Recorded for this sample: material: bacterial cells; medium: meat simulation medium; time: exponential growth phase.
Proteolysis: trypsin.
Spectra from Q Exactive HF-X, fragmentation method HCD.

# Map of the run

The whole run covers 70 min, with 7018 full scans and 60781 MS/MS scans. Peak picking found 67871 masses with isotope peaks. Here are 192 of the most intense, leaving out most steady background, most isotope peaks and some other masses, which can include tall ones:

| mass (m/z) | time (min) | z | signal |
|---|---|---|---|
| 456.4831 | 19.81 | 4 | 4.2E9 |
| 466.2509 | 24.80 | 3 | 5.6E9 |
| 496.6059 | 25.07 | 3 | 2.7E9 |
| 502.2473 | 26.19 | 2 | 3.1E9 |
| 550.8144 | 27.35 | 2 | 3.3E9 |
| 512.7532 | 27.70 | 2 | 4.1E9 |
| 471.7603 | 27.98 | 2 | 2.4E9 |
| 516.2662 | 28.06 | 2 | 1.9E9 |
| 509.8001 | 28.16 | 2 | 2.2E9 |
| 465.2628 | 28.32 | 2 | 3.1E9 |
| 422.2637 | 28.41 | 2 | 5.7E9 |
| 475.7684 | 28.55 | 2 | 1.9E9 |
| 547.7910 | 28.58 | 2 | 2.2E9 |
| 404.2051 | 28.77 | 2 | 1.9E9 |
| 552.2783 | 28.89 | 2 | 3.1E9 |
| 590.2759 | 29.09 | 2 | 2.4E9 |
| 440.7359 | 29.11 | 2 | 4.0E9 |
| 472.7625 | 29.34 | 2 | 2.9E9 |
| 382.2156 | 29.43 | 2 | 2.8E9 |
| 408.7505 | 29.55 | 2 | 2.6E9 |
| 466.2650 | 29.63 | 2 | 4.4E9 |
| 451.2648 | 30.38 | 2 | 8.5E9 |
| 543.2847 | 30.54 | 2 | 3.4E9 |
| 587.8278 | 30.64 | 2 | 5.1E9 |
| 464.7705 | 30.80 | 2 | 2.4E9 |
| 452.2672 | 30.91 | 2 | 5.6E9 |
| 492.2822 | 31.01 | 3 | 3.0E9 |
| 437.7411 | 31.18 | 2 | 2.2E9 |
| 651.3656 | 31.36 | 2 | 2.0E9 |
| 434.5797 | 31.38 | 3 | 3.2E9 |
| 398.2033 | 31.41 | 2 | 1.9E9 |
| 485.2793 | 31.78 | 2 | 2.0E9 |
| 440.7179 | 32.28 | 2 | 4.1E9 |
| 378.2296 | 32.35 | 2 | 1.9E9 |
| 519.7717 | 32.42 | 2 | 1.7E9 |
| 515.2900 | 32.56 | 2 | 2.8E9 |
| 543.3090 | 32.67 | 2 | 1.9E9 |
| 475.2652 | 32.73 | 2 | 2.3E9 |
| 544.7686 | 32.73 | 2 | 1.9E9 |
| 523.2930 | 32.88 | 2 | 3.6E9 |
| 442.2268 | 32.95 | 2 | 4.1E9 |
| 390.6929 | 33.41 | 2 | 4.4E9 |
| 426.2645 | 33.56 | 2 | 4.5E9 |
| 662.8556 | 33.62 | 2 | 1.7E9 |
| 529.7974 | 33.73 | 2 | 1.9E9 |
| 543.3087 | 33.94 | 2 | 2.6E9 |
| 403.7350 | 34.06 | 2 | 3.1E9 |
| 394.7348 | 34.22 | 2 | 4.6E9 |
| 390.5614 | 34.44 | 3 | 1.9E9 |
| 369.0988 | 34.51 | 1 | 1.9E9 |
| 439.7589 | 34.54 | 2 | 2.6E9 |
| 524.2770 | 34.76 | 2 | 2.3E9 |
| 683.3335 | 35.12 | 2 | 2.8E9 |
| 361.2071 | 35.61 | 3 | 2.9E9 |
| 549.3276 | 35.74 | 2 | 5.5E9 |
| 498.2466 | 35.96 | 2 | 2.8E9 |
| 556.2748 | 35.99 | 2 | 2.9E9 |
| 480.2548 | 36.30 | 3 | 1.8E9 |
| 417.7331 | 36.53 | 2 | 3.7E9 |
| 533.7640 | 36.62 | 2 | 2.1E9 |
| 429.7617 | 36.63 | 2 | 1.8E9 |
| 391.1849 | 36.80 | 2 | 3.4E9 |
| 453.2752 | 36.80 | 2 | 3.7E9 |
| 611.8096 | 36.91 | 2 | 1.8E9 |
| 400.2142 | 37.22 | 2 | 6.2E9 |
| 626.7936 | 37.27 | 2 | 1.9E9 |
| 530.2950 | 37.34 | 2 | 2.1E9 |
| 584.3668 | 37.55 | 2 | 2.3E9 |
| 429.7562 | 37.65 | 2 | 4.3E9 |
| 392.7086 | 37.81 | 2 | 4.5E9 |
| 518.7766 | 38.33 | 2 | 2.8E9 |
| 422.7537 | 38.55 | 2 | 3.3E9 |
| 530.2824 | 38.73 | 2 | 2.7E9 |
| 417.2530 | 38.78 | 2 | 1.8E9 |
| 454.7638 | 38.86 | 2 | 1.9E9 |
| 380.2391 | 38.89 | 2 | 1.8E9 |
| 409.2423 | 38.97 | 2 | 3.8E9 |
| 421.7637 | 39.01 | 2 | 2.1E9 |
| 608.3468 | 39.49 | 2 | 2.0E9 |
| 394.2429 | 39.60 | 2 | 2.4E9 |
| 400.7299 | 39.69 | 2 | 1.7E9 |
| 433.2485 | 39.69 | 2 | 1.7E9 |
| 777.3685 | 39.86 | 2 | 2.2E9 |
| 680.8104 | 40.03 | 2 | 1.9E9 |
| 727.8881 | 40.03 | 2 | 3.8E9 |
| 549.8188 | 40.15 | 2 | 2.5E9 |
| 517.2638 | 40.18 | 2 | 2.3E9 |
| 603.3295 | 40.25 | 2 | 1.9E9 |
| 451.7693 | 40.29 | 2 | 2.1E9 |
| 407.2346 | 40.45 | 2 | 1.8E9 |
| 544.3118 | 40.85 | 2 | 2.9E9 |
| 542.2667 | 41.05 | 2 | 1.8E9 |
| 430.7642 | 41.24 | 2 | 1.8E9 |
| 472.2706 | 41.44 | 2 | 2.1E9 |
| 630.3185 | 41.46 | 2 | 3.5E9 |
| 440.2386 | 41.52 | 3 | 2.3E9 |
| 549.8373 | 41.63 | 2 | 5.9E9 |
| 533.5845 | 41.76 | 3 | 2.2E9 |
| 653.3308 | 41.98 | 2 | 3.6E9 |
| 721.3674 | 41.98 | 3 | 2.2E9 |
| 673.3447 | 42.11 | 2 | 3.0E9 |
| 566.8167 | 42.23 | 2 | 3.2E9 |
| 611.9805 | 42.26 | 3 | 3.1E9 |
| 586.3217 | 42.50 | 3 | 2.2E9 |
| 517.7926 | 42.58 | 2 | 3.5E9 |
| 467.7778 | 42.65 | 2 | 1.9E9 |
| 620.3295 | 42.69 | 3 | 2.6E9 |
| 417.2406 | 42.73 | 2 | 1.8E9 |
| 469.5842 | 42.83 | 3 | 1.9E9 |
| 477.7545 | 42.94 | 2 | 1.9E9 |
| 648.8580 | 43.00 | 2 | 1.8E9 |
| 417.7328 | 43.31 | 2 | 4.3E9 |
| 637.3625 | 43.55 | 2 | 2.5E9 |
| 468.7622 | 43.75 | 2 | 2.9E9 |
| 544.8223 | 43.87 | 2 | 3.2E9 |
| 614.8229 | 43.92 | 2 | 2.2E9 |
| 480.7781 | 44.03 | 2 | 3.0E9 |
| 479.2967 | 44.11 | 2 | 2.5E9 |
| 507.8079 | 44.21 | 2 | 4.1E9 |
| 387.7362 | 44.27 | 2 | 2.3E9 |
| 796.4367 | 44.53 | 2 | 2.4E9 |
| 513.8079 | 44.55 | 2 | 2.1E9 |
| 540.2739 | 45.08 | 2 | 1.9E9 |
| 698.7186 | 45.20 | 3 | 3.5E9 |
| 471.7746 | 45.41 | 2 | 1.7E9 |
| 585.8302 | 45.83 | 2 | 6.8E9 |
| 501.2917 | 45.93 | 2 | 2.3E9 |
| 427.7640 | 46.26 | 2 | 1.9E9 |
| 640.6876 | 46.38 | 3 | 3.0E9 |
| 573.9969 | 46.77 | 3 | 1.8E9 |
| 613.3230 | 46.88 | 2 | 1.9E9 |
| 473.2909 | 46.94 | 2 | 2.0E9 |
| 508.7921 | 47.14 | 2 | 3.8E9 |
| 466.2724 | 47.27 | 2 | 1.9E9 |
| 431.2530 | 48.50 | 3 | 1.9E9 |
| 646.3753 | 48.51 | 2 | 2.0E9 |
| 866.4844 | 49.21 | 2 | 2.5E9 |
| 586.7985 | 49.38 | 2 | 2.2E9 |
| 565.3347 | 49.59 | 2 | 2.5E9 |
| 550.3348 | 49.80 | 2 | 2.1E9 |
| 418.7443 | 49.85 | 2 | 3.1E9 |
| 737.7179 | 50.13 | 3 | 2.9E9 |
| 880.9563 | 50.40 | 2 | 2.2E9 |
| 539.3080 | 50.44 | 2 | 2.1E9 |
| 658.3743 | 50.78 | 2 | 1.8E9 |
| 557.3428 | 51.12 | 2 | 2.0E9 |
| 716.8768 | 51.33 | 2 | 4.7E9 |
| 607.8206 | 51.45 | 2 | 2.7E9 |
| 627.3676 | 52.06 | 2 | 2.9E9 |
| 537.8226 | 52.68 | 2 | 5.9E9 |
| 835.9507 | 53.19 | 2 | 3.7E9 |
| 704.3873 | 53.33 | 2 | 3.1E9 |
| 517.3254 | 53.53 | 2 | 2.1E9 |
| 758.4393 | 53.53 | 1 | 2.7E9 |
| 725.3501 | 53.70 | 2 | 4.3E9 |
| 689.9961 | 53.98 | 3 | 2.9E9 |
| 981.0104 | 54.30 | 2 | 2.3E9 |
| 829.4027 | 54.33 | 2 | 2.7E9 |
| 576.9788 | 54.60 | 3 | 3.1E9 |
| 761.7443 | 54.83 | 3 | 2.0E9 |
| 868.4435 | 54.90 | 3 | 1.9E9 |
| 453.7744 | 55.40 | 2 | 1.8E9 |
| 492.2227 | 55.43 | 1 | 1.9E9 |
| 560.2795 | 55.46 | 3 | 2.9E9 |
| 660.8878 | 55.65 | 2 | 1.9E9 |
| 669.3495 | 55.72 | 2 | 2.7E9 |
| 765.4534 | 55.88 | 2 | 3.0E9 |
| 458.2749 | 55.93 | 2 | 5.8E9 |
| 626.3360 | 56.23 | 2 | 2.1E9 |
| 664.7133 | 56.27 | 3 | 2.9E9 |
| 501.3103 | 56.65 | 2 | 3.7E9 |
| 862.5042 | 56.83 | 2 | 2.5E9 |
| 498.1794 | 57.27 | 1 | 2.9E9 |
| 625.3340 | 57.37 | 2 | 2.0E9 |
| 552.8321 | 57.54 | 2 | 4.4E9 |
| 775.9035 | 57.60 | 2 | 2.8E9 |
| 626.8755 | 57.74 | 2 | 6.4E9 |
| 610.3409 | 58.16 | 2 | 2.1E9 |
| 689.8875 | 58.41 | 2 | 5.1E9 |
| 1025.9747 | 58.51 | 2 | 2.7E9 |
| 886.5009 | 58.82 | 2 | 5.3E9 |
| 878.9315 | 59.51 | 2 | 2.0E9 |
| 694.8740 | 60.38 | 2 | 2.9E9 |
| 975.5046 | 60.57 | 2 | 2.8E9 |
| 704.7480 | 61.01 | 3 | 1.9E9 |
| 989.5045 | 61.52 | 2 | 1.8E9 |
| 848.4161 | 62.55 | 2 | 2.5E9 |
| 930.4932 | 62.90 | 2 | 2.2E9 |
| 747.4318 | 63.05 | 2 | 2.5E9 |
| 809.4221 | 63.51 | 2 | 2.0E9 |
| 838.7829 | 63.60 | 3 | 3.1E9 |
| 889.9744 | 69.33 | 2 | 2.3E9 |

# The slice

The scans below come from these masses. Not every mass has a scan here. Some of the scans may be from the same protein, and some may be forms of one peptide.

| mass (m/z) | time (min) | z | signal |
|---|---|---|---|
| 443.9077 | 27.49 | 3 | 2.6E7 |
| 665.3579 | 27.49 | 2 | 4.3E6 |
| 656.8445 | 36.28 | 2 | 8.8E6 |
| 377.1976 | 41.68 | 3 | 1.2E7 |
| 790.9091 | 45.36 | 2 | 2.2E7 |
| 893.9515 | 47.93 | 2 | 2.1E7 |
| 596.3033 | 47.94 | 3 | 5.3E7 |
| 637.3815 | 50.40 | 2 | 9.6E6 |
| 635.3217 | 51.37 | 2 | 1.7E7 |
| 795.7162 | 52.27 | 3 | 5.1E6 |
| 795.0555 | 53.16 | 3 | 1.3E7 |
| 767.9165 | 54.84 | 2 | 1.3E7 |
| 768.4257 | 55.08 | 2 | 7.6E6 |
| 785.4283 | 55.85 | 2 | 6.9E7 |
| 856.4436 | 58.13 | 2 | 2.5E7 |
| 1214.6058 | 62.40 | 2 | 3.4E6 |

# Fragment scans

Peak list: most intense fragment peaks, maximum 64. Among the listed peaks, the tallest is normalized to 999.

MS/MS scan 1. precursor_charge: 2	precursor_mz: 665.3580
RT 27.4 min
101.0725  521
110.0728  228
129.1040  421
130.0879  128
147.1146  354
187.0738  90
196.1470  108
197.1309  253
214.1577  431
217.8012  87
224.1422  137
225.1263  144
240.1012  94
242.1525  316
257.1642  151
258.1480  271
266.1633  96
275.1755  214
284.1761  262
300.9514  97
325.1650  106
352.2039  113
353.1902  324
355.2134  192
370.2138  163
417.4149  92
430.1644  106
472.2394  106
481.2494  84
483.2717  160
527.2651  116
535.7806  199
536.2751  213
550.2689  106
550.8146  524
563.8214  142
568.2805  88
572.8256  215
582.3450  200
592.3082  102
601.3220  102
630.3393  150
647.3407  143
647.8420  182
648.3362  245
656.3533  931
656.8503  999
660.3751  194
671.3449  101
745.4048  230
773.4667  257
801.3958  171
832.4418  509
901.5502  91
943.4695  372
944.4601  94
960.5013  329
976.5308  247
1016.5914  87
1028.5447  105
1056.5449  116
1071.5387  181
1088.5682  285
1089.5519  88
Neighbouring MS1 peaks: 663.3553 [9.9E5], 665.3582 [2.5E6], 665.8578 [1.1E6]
Peak annotations: 147.1146: y(1); 284.1761: y(2); 355.2134: y(3); 483.2717: y(4); 582.3450: y(5); 745.4048: y(6); 832.4418: y(7); 960.5013: y(8); 1088.5682: y(9); 601.3220: y(10)^2; 242.1525: b(2); 370.2138: b(3); 592.3082: b(10)^2; 129.1040: y(1)-H2O; 130.0879: y(1)-NH3; 266.1633: y(2)-H2O; 943.4695: y(8)-NH3; 472.2394: y(8)-NH3^2; 1071.5387: y(9)-NH3; 535.7806: y(9)-H2O^2; 536.2751: y(9)-NH3^2; 224.1422: b(2)-H2O; 225.1263: b(2)-NH3; 352.2039: b(3)-H2O; 353.1902: b(3)-NH3; 481.2494: b(4)-NH3; 568.2805: b(5)-NH3; 1028.5447: b(9)-H2O; 101.0725: a(1); 214.1577: a(2); 656.3533: prec-H2O^2; 656.8503: prec-NH3^2; 110.0728: imm H
Call: QLQQSYVQAHK, 99%
From: Glutamate--cysteine ligase (KII88_04925, A0AB35FZD6)

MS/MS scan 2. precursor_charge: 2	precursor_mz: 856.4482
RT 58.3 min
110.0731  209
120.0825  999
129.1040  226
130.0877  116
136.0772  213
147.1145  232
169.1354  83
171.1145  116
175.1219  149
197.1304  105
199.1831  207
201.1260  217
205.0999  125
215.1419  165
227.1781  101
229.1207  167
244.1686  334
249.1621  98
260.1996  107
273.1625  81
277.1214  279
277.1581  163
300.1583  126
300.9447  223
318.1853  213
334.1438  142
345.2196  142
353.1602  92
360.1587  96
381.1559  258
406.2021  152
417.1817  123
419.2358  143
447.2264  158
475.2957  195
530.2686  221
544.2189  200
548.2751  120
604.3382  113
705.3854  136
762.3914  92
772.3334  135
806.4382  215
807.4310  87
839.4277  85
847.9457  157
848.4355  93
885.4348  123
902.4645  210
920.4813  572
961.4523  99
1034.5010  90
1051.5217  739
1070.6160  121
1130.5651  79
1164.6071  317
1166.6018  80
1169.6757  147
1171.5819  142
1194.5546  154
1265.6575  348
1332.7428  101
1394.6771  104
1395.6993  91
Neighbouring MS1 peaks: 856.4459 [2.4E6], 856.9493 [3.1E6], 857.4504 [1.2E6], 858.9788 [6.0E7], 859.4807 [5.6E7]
Peak annotations: 147.1145: y(1); 260.1996: y(2); 475.2957: y(4); 604.3382: y(5); 705.3854: y(6); 806.4382: y(7); 920.4813: y(8); 1051.5217: y(9); 1164.6071: y(10); 1265.6575: y(11); 171.1145: b(2); 318.1853: b(3); 447.2264: b(4); 548.2751: b(5); 129.1040: y(1)-H2O; 130.0877: y(1)-NH3; 902.4645: y(8)-H2O; 1034.5010: y(9)-NH3; 762.3914: y(13)-H2O^2; 530.2686: b(5)-H2O; 419.2358: a(4); 197.1304: internal-TL-H2O; 205.0999: internal-GF; 215.1419: internal-TL; 277.1214: internal-FE; 334.1438: internal-GFE; 120.0825: imm F
Call: LGFETLMNTTENTLK, 90%
From: Glutamate--cysteine ligase (KII88_04925, A0AB35FZD6)

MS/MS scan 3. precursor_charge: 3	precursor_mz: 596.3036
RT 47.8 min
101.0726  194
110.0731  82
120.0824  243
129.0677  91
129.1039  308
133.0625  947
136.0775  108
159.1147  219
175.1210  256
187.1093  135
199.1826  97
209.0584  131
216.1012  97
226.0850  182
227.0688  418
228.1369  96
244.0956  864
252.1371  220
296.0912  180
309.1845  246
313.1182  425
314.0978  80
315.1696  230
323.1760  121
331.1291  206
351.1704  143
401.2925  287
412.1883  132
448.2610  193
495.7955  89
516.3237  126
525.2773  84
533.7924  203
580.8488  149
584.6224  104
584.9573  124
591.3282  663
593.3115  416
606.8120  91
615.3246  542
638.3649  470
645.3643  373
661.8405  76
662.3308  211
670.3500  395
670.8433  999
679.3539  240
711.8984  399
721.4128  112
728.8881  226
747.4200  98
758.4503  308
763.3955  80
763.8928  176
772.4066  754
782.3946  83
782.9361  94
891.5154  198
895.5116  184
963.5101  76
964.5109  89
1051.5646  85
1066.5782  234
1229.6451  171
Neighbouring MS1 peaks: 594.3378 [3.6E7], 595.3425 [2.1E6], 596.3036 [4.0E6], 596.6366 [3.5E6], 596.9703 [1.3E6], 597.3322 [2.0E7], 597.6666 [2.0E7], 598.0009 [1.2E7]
Peak annotations: 175.1210: y(1); 401.2925: y(3); 516.3237: y(4); 645.3643: y(5); 758.4503: y(6); 895.5116: y(7); 448.2610: y(7)^2; 1066.5782: y(9); 533.7924: y(9)^2; 1229.6451: y(10); 615.3246: y(10)^2; 679.3539: y(11)^2; 728.8881: y(12)^2; 772.4066: y(13)^2; 244.0956: b(2); 331.1291: b(3); 525.2773: y(9)-NH3^2; 606.8120: y(10)-NH3^2; 670.3500: y(11)-H2O^2; 670.8433: y(11)-NH3^2; 763.3955: y(13)-H2O^2; 763.8928: y(13)-NH3^2; 226.0850: b(2)-H2O; 227.0688: b(2)-NH3; 313.1182: b(3)-H2O; 412.1883: b(4)-H2O; 216.1012: a(2); 159.1147: internal-SV-CO; 187.1093: internal-SV; 228.1369: internal-VQ; 315.1696: internal-QSV; 101.0726: imm Q; 110.0731: imm H; 136.0775: imm Y
Call: DQSVQYGNHIEDLIR, 99%
From: Ribosome-binding factor A (rbfA, A0AB35FXD5)

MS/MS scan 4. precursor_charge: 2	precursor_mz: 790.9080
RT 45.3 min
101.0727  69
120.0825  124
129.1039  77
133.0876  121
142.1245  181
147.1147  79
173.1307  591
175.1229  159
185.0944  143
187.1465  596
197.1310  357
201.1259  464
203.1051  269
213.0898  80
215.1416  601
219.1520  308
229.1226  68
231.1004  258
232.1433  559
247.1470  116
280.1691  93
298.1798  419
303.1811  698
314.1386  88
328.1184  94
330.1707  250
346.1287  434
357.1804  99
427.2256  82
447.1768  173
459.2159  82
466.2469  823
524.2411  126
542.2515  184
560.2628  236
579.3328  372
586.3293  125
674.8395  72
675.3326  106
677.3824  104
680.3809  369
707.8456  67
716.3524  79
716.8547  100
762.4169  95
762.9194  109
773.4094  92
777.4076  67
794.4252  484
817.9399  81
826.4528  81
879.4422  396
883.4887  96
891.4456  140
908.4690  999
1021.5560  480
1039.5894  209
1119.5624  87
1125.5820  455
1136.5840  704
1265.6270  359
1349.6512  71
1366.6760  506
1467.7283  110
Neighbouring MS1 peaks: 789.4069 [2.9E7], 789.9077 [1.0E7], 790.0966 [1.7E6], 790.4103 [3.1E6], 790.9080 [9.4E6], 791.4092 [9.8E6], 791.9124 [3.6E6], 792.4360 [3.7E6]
Peak annotations: 175.1229: y(1); 232.1433: y(2); 303.1811: y(3); 466.2469: y(4); 579.3328: y(5); 680.3809: y(6); 794.4252: y(7); 908.4690: y(8); 1021.5560: y(9); 1136.5840: y(10); 1265.6270: y(11); 1366.6760: y(12); 1467.7283: y(13); 215.1416: b(2); 560.2628: b(5); 891.4456: y(8)-NH3; 1119.5624: y(10)-NH3; 674.8395: y(12)-H2O^2; 675.3326: y(12)-NH3^2; 197.1310: b(2)-H2O; 298.1798: b(3)-H2O; 427.2256: b(4)-H2O; 542.2515: b(5)-H2O; 187.1465: a(2); 185.0944: internal-TT-H2O; 201.1259: internal-DL-CO; 203.1051: internal-TT; 213.0898: internal-TE-H2O; 229.1226: internal-DL; 231.1004: internal-TE; 328.1184: internal-TED-H2O; 346.1287: internal-TED; 447.1768: internal-TTED; 459.2159: internal-TEDL
Call: ITTEDLNNTLYAGR, 99%
From: Glutamate--cysteine ligase (KII88_04925, A0AB35FZD6)

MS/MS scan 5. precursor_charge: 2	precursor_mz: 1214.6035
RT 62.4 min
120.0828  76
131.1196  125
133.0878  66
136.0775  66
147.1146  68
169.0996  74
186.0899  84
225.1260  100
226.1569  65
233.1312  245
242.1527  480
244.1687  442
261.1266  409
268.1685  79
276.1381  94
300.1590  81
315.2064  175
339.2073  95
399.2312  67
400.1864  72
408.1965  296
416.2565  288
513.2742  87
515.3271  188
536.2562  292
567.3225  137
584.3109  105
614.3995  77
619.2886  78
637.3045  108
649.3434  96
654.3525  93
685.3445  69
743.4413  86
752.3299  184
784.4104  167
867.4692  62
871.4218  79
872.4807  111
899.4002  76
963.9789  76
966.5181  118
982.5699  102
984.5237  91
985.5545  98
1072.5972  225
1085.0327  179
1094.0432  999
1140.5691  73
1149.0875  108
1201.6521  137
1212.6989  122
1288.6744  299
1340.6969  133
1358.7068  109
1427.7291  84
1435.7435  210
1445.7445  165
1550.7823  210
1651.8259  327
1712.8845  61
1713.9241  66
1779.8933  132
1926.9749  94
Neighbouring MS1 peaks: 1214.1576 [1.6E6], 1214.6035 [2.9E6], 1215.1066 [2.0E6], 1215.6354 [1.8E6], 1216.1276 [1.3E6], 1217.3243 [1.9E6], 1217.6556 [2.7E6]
Peak annotations: 147.1146: y(1); 244.1687: y(2); 315.2064: y(3); 416.2565: y(4); 515.3271: y(5); 614.3995: y(6); 743.4413: y(7); 872.4807: y(8); 985.5545: y(9); 1072.5972: y(10); 1201.6521: y(11); 1288.6744: y(12); 1435.7435: y(13); 1550.7823: y(14); 1651.8259: y(15); 1779.8933: y(16); 1926.9749: y(17); 963.9789: y(17)^2; 1094.0432: y(19)^2; 242.1527: b(2); 339.2073: b(3); 649.3434: b(5); 1140.5691: b(9); 226.1569: y(2)-H2O; 399.2312: y(4)-NH3; 1085.0327: y(19)-H2O^2; 225.1260: b(2)-NH3; 169.0996: internal-AP; 233.1312: internal-PY-CO; 261.1266: internal-PY; 276.1381: internal-FQ; 408.1965: internal-PYF; 536.2562: internal-QPYF; 637.3045: internal-PYFQT; 752.3299: internal-PYFQTD; 120.0828: imm F; 136.0775: imm Y
Call: IQPYFQTDFSESLEEVVTAPK, 90%
From: Glutamate--cysteine ligase (KII88_04925, A0AB35FZD6)
Further peaks fit a co-eluting peptide: GVYVEHVSISSTVSPAVALDVNAL (2+, m/z 1214.16): 784.4104: b(7); 982.5699: y(10); 984.5237: b(9); 1358.7068: b(13); 1445.7445: b(14)

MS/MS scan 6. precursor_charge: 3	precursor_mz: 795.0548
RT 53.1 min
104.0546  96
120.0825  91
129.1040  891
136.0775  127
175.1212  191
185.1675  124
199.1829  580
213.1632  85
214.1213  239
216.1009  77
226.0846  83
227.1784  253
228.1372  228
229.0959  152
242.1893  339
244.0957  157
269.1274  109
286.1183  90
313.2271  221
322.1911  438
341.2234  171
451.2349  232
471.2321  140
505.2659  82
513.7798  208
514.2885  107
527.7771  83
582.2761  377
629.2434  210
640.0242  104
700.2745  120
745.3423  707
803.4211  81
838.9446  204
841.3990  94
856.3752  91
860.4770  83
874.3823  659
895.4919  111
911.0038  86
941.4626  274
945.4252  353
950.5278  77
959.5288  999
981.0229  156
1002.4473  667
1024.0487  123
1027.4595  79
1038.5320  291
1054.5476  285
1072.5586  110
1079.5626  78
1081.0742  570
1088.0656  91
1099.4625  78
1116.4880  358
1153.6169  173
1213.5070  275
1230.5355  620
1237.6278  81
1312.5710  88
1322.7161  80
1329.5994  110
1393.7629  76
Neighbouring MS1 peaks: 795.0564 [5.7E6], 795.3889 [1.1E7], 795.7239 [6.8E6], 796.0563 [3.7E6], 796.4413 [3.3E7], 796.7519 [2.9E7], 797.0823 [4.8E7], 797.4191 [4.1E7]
Peak annotations: 175.1212: y(1); 322.1911: y(2); 451.2349: y(3); 582.2761: y(4); 745.3423: y(5); 874.3823: y(6); 945.4252: y(7); 1002.4473: y(8); 1116.4880: y(9); 1230.5355: y(10); 1329.5994: y(11); 242.1893: b(2); 313.2271: b(3); 941.4626: b(9); 471.2321: b(9)^2; 1054.5476: b(10); 527.7771: b(10)^2; 1153.6169: b(11); 856.3752: y(6)-H2O; 1099.4625: y(9)-NH3; 1213.5070: y(10)-NH3; 1312.5710: y(11)-NH3; 1027.4595: y(18)-NH3^2; 185.1675: internal-LV-CO; 213.1632: internal-LV; 214.1213: internal-VN; 229.0959: internal-NN; 269.1274: internal-PGN; 286.1183: internal-NNG; 629.2434: internal-PGNMND; 104.0546: imm M; 120.0825: imm F; 136.0775: imm Y
Call: LKAPGNMNDLVNNGAEYMEFR, 98%
From: Glutamate--cysteine ligase (KII88_04925, A0AB35FZD6)

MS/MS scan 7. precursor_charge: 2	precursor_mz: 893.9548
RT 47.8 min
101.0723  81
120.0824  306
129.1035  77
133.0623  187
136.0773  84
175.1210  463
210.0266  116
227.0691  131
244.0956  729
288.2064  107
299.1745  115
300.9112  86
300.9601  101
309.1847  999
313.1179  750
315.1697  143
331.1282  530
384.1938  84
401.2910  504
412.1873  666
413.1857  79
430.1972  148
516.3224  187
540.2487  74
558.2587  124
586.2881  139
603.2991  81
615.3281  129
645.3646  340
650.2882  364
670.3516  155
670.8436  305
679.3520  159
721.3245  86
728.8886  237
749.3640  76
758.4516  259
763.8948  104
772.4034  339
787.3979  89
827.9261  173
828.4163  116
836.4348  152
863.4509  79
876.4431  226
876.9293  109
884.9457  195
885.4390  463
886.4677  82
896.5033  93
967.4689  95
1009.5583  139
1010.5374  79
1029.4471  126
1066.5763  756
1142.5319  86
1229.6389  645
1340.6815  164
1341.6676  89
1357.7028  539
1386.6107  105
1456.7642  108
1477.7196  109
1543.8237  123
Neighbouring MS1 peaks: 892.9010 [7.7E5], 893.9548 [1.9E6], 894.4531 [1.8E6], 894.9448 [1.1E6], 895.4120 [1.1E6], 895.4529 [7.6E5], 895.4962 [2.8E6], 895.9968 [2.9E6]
The same neutral mass as scan 3, in a different charge state and at about the same time. Shared peaks include that scan's y(5), y(6), y(9), y(10), y(10)^2, y(11)^2, y(12)^2 and y(13)^2.
Peak annotations: 175.1210: y(1); 288.2064: y(2); 401.2910: y(3); 516.3224: y(4); 645.3646: y(5); 758.4516: y(6); 1009.5583: y(8); 1066.5763: y(9); 1229.6389: y(10); 615.3281: y(10)^2; 1357.7028: y(11); 679.3520: y(11)^2; 1456.7642: y(12); 728.8886: y(12)^2; 772.4034: y(13)^2; 836.4348: y(14)^2; 244.0956: b(2); 331.1282: b(3); 430.1972: b(4); 558.2587: b(5); 721.3245: b(6); 1029.4471: b(9); 1142.5319: b(10); 1386.6107: b(12); 1340.6815: y(11)-NH3; 670.3516: y(11)-H2O^2; 670.8436: y(11)-NH3^2; 763.8948: y(13)-NH3^2; 827.9261: y(14)-NH3^2; 227.0691: b(2)-NH3; 313.1179: b(3)-H2O; 412.1873: b(4)-H2O; 540.2487: b(5)-H2O; 884.9457: prec-H2O^2; 885.4390: prec-NH3^2; 315.1697: internal-QSV; 101.0723: imm Q; 136.0773: imm Y
Call: DQSVQYGNHIEDLIR, 99%
From: Ribosome-binding factor A (rbfA, A0AB35FXD5)

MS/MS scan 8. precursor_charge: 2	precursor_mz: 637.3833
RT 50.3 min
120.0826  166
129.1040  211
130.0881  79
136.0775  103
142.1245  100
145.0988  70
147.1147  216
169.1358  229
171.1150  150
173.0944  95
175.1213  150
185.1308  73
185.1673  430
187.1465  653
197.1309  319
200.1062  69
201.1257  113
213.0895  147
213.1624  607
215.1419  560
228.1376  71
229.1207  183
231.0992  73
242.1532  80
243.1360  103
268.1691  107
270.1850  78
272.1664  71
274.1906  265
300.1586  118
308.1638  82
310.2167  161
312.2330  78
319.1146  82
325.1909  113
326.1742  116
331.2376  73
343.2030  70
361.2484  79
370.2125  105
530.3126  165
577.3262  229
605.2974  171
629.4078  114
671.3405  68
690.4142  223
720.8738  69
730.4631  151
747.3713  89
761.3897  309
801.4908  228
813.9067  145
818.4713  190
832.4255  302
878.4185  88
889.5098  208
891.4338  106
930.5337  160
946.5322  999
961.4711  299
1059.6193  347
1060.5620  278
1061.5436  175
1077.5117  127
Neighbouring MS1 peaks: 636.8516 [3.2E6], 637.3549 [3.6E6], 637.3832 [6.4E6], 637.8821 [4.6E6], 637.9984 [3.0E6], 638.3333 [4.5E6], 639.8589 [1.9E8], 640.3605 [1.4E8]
Peak annotations: 147.1147: y(1); 361.2484: y(3); 577.3262: y(5); 690.4142: y(6); 818.4713: y(7); 889.5098: y(8); 946.5322: y(9); 1059.6193: y(10); 530.3126: y(10)^2; 215.1419: b(2); 129.1040: y(1)-H2O; 130.0881: y(1)-NH3; 197.1309: b(2)-H2O; 310.2167: b(3)-H2O; 187.1465: a(2); 242.1532: internal-IGA; 272.1664: internal-TIG; 343.2030: internal-TIGA; 370.2125: internal-IGAQ
Call: LTIGAQLSETIK, 99%
From: Glutamate--cysteine ligase (KII88_04925, A0AB35FZD6)
Further peaks fit a co-eluting peptide: VLVEAGVSEDVR (2+, m/z 636.85): 175.1213: y(1); 213.1624: b(2); 274.1906: y(2); 312.2330: b(3); 605.2974: y(5); 761.3897: y(7); 832.4255: y(8); 961.4711: y(9)

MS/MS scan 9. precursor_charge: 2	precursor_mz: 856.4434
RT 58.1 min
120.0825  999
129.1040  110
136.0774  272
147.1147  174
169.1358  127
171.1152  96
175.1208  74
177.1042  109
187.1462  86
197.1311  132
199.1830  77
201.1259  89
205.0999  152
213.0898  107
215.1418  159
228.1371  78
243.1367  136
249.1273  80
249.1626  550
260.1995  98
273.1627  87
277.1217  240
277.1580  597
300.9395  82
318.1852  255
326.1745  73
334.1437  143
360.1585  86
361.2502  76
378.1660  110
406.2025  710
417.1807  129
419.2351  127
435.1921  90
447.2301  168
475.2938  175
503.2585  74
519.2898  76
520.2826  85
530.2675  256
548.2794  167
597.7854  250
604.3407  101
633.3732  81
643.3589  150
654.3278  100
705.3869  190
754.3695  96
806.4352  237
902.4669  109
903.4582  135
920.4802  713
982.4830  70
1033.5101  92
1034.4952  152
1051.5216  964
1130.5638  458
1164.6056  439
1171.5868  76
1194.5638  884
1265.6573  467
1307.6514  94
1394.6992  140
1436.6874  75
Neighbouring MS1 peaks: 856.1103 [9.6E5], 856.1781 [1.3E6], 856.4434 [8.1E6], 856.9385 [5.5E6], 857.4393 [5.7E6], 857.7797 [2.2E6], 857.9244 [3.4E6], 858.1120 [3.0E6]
Same precursor as scan 2 and at about the same time. The peaks in common include scan 2's y(4), y(5), y(6), y(7), y(8), y(9), y(10) and y(11).
Peak annotations: 147.1147: y(1); 260.1995: y(2); 361.2502: y(3); 475.2938: y(4); 604.3407: y(5); 705.3869: y(6); 806.4352: y(7); 920.4802: y(8); 1051.5216: y(9); 1164.6056: y(10); 1265.6573: y(11); 1394.6992: y(12); 171.1152: b(2); 318.1852: b(3); 447.2301: b(4); 548.2794: b(5); 129.1040: y(1)-H2O; 902.4669: y(8)-H2O; 903.4582: y(8)-NH3; 1033.5101: y(9)-H2O; 1034.4952: y(9)-NH3; 530.2675: b(5)-H2O; 643.3589: b(6)-H2O; 419.2351: a(4); 520.2826: a(5); 177.1042: internal-GF-CO; 187.1462: internal-TL-CO; 197.1311: internal-TL-H2O; 205.0999: internal-GF; 215.1418: internal-TL; 249.1273: internal-FE-CO; 277.1217: internal-FE; 334.1437: internal-GFE; 435.1921: internal-GFET; 120.0825: imm F
Call: LGFETLMNTTENTLK, 99%
From: Glutamate--cysteine ligase (KII88_04925, A0AB35FZD6)
Further peaks fit a co-eluting peptide: YLELPDEVLM[Oxidation]TSMR (2+, m/z 856.93): 175.1208: y(1); 277.1580: b(2); 406.2025: b(3); 519.2898: b(4); 754.3695: y(6); 982.4830: y(8); 1194.5638: y(10); 1307.6514: y(11); 1436.6874: y(12)

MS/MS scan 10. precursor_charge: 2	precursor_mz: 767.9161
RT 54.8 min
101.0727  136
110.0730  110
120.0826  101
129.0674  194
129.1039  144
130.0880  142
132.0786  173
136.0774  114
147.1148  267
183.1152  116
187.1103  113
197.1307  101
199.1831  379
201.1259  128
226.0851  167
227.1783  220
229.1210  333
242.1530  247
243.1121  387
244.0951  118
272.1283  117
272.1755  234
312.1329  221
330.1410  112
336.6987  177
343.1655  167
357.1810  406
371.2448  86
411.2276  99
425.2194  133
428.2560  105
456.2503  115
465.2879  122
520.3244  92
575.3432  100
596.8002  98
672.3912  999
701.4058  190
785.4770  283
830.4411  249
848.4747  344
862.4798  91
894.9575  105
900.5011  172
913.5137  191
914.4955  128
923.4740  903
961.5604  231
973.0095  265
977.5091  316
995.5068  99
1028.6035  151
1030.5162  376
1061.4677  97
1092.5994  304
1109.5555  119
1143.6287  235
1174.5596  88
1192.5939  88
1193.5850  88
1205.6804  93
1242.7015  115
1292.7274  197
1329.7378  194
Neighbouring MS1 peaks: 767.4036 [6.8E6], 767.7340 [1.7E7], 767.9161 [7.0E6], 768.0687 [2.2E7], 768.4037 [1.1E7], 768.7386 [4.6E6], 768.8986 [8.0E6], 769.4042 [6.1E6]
Peak annotations: 147.1148: y(1); 701.4058: y(7); 848.4747: y(8); 961.5604: y(9); 1092.5994: y(10); 1205.6804: y(11); 1292.7274: y(12); 243.1121: b(2); 330.1410: b(3); 129.1039: y(1)-H2O; 130.0880: y(1)-NH3; 201.1259: y(2)-NH3; 226.0851: b(2)-NH3; 312.1329: b(3)-H2O; 425.2194: b(4)-H2O; 101.0727: imm Q; 120.0826: imm F
Call: NQSLMIFGLQQGAK, 99%
From: Glutamate--cysteine ligase (KII88_04925, A0AB35FZD6)

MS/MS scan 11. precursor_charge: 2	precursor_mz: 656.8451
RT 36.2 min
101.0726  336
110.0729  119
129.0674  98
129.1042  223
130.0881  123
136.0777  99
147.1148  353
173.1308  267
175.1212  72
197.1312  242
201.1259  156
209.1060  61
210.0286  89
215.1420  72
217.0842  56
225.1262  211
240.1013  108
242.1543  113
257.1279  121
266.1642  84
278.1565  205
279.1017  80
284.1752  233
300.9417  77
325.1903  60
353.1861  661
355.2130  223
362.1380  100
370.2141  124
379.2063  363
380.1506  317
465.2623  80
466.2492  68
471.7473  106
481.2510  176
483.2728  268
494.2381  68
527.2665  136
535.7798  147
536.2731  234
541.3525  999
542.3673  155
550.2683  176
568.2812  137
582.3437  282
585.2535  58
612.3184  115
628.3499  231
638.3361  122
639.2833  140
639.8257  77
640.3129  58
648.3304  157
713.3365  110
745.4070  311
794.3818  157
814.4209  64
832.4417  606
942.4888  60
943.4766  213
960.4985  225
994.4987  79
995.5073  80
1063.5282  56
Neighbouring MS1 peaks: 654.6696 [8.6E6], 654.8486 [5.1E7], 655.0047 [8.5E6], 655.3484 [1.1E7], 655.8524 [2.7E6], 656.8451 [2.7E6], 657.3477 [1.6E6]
Relative to scan 1, the neutral mass is about 17.03 Da lighter. Shared peaks include scan 1's y(1), y(2), y(3), y(4), y(5), y(6), y(7) and y(8). Moved by the same mass: that scan's b(2) to 225.1262, b(3) to 353.1861.
Peak annotations: 147.1148: y(1); 284.1752: y(2); 355.2130: y(3); 483.2728: y(4); 582.3437: y(5); 745.4070: y(6); 832.4417: y(7); 960.4985: y(8); 225.1262: b(2); 353.1861: b(3); 481.2510: b(4); 568.2812: b(5); 129.1042: y(1)-H2O; 130.0881: y(1)-NH3; 266.1642: y(2)-H2O; 465.2623: y(4)-H2O; 466.2492: y(4)-NH3; 942.4888: y(8)-H2O; 943.4766: y(8)-NH3; 471.7473: y(8)-H2O^2; 535.7798: y(9)-H2O^2; 536.2731: y(9)-NH3^2; 550.2683: b(5)-H2O; 713.3365: b(6)-H2O; 197.1312: a(2); 325.1903: a(3); 648.3304: prec-NH3^2; 209.1060: internal-AH; 242.1543: internal-LQ; 257.1279: internal-QQ; 370.2141: internal-LQQ; 101.0726: imm Q; 110.0729: imm H; 136.0777: imm Y
Call: [Gln->pyro-Glu]-QLQQSYVQAHK, 99%
From: Glutamate--cysteine ligase (KII88_04925, A0AB35FZD6)

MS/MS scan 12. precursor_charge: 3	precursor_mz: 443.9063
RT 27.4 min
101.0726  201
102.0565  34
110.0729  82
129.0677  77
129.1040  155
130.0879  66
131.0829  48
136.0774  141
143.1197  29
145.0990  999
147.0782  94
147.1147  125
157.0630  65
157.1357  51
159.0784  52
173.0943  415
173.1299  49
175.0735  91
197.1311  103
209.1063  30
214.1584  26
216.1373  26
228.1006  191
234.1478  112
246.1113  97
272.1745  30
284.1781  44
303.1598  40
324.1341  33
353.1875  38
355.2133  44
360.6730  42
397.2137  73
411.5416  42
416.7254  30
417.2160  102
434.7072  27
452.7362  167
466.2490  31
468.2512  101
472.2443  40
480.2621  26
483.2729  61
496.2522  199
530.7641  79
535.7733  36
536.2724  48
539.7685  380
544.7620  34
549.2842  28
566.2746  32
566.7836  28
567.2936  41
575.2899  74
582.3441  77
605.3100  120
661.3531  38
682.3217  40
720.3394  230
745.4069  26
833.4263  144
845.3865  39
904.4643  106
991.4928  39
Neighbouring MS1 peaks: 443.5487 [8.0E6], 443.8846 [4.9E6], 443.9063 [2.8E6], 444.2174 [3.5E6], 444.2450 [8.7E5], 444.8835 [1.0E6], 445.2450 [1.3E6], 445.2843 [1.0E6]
The same neutral mass as scan 1, at another charge and at about the same time. The peaks in common include that scan's y(1), y(2), y(3), y(4), y(5) and y(6).
Peak annotations: 147.1147: y(1); 284.1781: y(2); 355.2133: y(3); 483.2729: y(4); 582.3441: y(5); 745.4069: y(6); 416.7254: y(7)^2; 129.1040: y(1)-H2O; 130.0879: y(1)-NH3; 466.2490: y(4)-NH3; 472.2443: y(8)-NH3^2; 536.2724: y(9)-NH3^2; 353.1875: b(3)-NH3; 480.2621: b(4)-H2O; 567.2936: b(5)-H2O; 101.0726: a(1); 214.1584: a(2); 110.0729: imm H; 136.0774: imm Y
Call: QLQQSYVQAHK, 99%
From: Glutamate--cysteine ligase (KII88_04925, A0AB35FZD6)

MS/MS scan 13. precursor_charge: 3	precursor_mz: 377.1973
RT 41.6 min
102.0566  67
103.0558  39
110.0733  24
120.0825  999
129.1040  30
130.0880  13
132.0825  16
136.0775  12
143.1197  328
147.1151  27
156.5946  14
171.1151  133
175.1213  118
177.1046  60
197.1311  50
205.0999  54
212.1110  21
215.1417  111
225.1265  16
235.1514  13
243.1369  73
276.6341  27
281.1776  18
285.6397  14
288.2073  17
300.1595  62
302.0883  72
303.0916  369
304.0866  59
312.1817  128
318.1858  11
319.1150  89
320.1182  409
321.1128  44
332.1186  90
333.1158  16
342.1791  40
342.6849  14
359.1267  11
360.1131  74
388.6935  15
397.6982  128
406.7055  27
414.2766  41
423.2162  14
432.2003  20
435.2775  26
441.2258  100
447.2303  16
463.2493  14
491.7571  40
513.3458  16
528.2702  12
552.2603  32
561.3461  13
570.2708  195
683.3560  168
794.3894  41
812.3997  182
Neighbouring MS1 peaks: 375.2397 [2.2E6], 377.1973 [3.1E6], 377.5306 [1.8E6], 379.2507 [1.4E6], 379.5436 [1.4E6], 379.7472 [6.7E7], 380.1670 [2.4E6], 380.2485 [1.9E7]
Peak annotations: 175.1213: y(1); 312.1817: y(2); 156.5946: y(2)^2; 441.2258: y(3); 570.2708: y(4); 285.6397: y(4)^2; 683.3560: y(5); 342.1791: y(5)^2; 812.3997: y(6); 406.7055: y(6)^2; 463.2493: y(7)^2; 491.7571: y(8)^2; 205.0999: b(2); 318.1858: b(3); 447.2303: b(4); 423.2162: y(3)-H2O; 212.1110: y(3)-H2O^2; 552.2603: y(4)-H2O; 276.6341: y(4)-H2O^2; 794.3894: y(6)-H2O; 397.6982: y(6)-H2O^2; 177.1046: a(2); 143.1197: internal-GI-CO; 171.1151: internal-GI; 215.1417: internal-IE-CO; 225.1265: internal-IE-H2O; 243.1369: internal-IE; 300.1595: internal-GIE; 102.0566: imm E; 110.0733: imm H; 120.0825: imm F
Call: FGIEIEEHR, 99%
From: Glutamate--cysteine ligase (KII88_04925, A0AB35FZD6)

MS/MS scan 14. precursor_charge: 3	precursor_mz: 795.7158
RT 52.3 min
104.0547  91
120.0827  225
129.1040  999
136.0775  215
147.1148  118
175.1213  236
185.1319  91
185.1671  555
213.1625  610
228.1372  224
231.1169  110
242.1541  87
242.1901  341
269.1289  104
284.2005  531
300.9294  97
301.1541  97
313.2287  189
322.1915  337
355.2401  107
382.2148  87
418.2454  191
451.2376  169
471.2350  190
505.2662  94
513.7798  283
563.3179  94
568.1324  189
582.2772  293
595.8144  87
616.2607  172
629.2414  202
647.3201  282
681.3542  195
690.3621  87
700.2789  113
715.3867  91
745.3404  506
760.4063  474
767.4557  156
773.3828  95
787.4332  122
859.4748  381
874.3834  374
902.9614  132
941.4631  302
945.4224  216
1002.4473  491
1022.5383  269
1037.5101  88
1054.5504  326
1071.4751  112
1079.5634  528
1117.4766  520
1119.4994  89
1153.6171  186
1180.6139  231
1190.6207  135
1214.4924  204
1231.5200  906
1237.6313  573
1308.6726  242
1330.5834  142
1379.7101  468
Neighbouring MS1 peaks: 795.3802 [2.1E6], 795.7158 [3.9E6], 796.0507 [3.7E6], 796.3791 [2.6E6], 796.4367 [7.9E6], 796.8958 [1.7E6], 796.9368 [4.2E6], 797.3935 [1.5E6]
Peak annotations: 175.1213: y(1); 322.1915: y(2); 451.2376: y(3); 582.2772: y(4); 745.3404: y(5); 874.3834: y(6); 945.4224: y(7); 1002.4473: y(8); 1117.4766: y(9); 1231.5200: y(10); 616.2607: y(10)^2; 1330.5834: y(11); 242.1901: b(2); 313.2287: b(3); 941.4631: b(9); 471.2350: b(9)^2; 1054.5504: b(10); 1153.6171: b(11); 1214.4924: y(10)-NH3; 1037.5101: b(10)-NH3; 185.1671: internal-LV-CO; 213.1625: internal-LV; 269.1289: internal-PGN; 629.2414: internal-PGNMND; 104.0547: imm M; 120.0827: imm F; 136.0775: imm Y
Call: LKAPGNMNDLVNN[Deamidated]GAEYMEFR selected as M+1, 90%
From: Glutamate--cysteine ligase (KII88_04925, A0AB35FZD6)

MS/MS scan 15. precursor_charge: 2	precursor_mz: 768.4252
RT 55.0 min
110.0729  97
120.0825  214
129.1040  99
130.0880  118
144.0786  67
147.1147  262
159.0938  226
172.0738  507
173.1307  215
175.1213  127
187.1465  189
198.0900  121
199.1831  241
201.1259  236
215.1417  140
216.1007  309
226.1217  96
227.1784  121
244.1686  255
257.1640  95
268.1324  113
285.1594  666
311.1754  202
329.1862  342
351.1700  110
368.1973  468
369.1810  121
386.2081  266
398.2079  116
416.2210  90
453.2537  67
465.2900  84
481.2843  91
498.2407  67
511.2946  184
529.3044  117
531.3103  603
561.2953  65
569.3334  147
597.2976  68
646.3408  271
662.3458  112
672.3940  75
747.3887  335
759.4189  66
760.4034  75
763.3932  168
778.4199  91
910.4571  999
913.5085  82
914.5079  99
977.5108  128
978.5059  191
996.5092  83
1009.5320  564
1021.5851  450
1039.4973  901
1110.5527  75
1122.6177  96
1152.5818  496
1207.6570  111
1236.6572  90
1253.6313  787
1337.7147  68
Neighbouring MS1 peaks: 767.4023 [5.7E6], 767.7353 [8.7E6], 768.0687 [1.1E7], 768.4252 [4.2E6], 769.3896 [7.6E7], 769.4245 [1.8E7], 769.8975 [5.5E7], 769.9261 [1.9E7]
Peak annotations: 147.1147: y(1); 244.1686: y(2); 569.3334: y(5); 1021.5851: y(9); 511.2946: y(9)^2; 1207.6570: y(10); 216.1007: b(2); 329.1862: b(3); 129.1040: y(1)-H2O; 130.0880: y(1)-NH3; 198.0900: b(2)-H2O; 311.1754: b(3)-H2O; 498.2407: b(4)-NH3; 759.4189: prec-H2O^2; 453.2537: internal-PQNL; 159.0938: imm W
Call: QSIWPQNLPDIPK, 99%
From: Glutamate--cysteine ligase (KII88_04925, A0AB35FZD6)
Further peaks fit a co-eluting peptide: SLTNIVFTTGDLEK (2+, m/z 769.42): 201.1259: b(2); 416.2210: b(4); 529.3044: b(5); 561.2953: y(5); 662.3458: y(6); 763.3932: y(7); 910.4571: y(8); 1009.5320: y(9); 1122.6177: y(10); 1236.6572: y(11); 1337.7147: y(12)

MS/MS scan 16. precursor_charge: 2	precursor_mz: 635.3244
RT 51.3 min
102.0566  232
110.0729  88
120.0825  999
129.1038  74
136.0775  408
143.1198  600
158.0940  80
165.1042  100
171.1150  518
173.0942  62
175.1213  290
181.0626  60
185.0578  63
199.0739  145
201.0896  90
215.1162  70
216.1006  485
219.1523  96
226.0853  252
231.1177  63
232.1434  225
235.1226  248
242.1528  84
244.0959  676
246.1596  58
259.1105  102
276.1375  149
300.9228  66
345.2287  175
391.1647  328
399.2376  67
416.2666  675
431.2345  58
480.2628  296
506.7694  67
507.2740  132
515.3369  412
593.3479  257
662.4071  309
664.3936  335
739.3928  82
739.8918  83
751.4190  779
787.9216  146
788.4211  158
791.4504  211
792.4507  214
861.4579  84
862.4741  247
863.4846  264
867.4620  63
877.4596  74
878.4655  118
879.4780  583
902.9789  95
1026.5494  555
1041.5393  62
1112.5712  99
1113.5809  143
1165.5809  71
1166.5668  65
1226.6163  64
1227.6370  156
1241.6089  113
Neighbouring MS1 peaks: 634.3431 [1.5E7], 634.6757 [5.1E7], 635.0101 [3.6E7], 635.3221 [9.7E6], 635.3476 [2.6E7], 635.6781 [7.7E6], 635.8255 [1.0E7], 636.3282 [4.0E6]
Peak annotations: 175.1213: y(1); 246.1596: y(2); 480.2628: y(4); 593.3479: y(5); 751.4190: y(7); 879.4780: y(8); 1026.5494: y(9); 244.0959: b(2); 391.1647: b(3); 158.0940: y(1)-NH3; 431.2345: y(8)-H2O^2; 226.0853: b(2)-H2O; 216.1006: a(2); 276.1375: internal-FQ; 102.0566: imm E; 120.0825: imm F
Call: NEFQSALSFAR, 99%
From: Glutamate--cysteine ligase (KII88_04925, A0AB35FZD6)
Further peaks fit a co-eluting peptide: VAASPHLNSYAEFVALGR (3+, m/z 634.68): 171.1150: b(2); 232.1434: y(2); 242.1528: b(3); 345.2287: y(3); 416.2666: y(4); 515.3369: y(5); 662.4071: y(6); 791.4504: y(7); 877.4596: b(9)

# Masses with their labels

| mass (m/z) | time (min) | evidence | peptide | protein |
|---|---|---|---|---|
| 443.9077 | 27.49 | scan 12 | QLQQSYVQAHK | Glutamate--cysteine ligase (A0AB35FZD6) |
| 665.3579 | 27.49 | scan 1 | QLQQSYVQAHK | Glutamate--cysteine ligase (A0AB35FZD6) |
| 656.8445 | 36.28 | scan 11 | [Gln->pyro-Glu]-QLQQSYVQAHK | Glutamate--cysteine ligase (A0AB35FZD6) |
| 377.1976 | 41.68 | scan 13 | FGIEIEEHR | Glutamate--cysteine ligase (A0AB35FZD6) |
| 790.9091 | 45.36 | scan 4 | ITTEDLNNTLYAGR | Glutamate--cysteine ligase (A0AB35FZD6) |
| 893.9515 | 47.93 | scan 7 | DQSVQYGNHIEDLIR | rbfA |
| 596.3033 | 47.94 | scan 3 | DQSVQYGNHIEDLIR | rbfA |
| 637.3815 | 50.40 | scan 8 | LTIGAQLSETIK | Glutamate--cysteine ligase (A0AB35FZD6) |
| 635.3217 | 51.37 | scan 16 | NEFQSALSFAR | Glutamate--cysteine ligase (A0AB35FZD6) |
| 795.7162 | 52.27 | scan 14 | LKAPGNMNDLVNN[Deamidated]GAEYMEFR selected as M+1 | Glutamate--cysteine ligase (A0AB35FZD6) |
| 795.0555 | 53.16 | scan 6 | LKAPGNMNDLVNNGAEYMEFR | Glutamate--cysteine ligase (A0AB35FZD6) |
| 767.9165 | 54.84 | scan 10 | NQSLMIFGLQQGAK | Glutamate--cysteine ligase (A0AB35FZD6) |
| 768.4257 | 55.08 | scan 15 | QSIWPQNLPDIPK | Glutamate--cysteine ligase (A0AB35FZD6) |
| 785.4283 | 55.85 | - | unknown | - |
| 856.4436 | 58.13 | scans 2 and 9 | LGFETLMNTTENTLK | Glutamate--cysteine ligase (A0AB35FZD6) |
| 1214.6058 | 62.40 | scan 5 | IQPYFQTDFSESLEEVVTAPK | Glutamate--cysteine ligase (A0AB35FZD6) |

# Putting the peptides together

- Scans 1, 2, 4, 5, 6, 8, 9, 10, 11, 12, 13, 14, 15 and 16: 10 peptides of Glutamate--cysteine ligase (KII88_04925, A0AB35FZD6). These scans cover residues 8-30, 52-72, 269-289, 375-385, 393-418 and 425-463 of its 483 residues.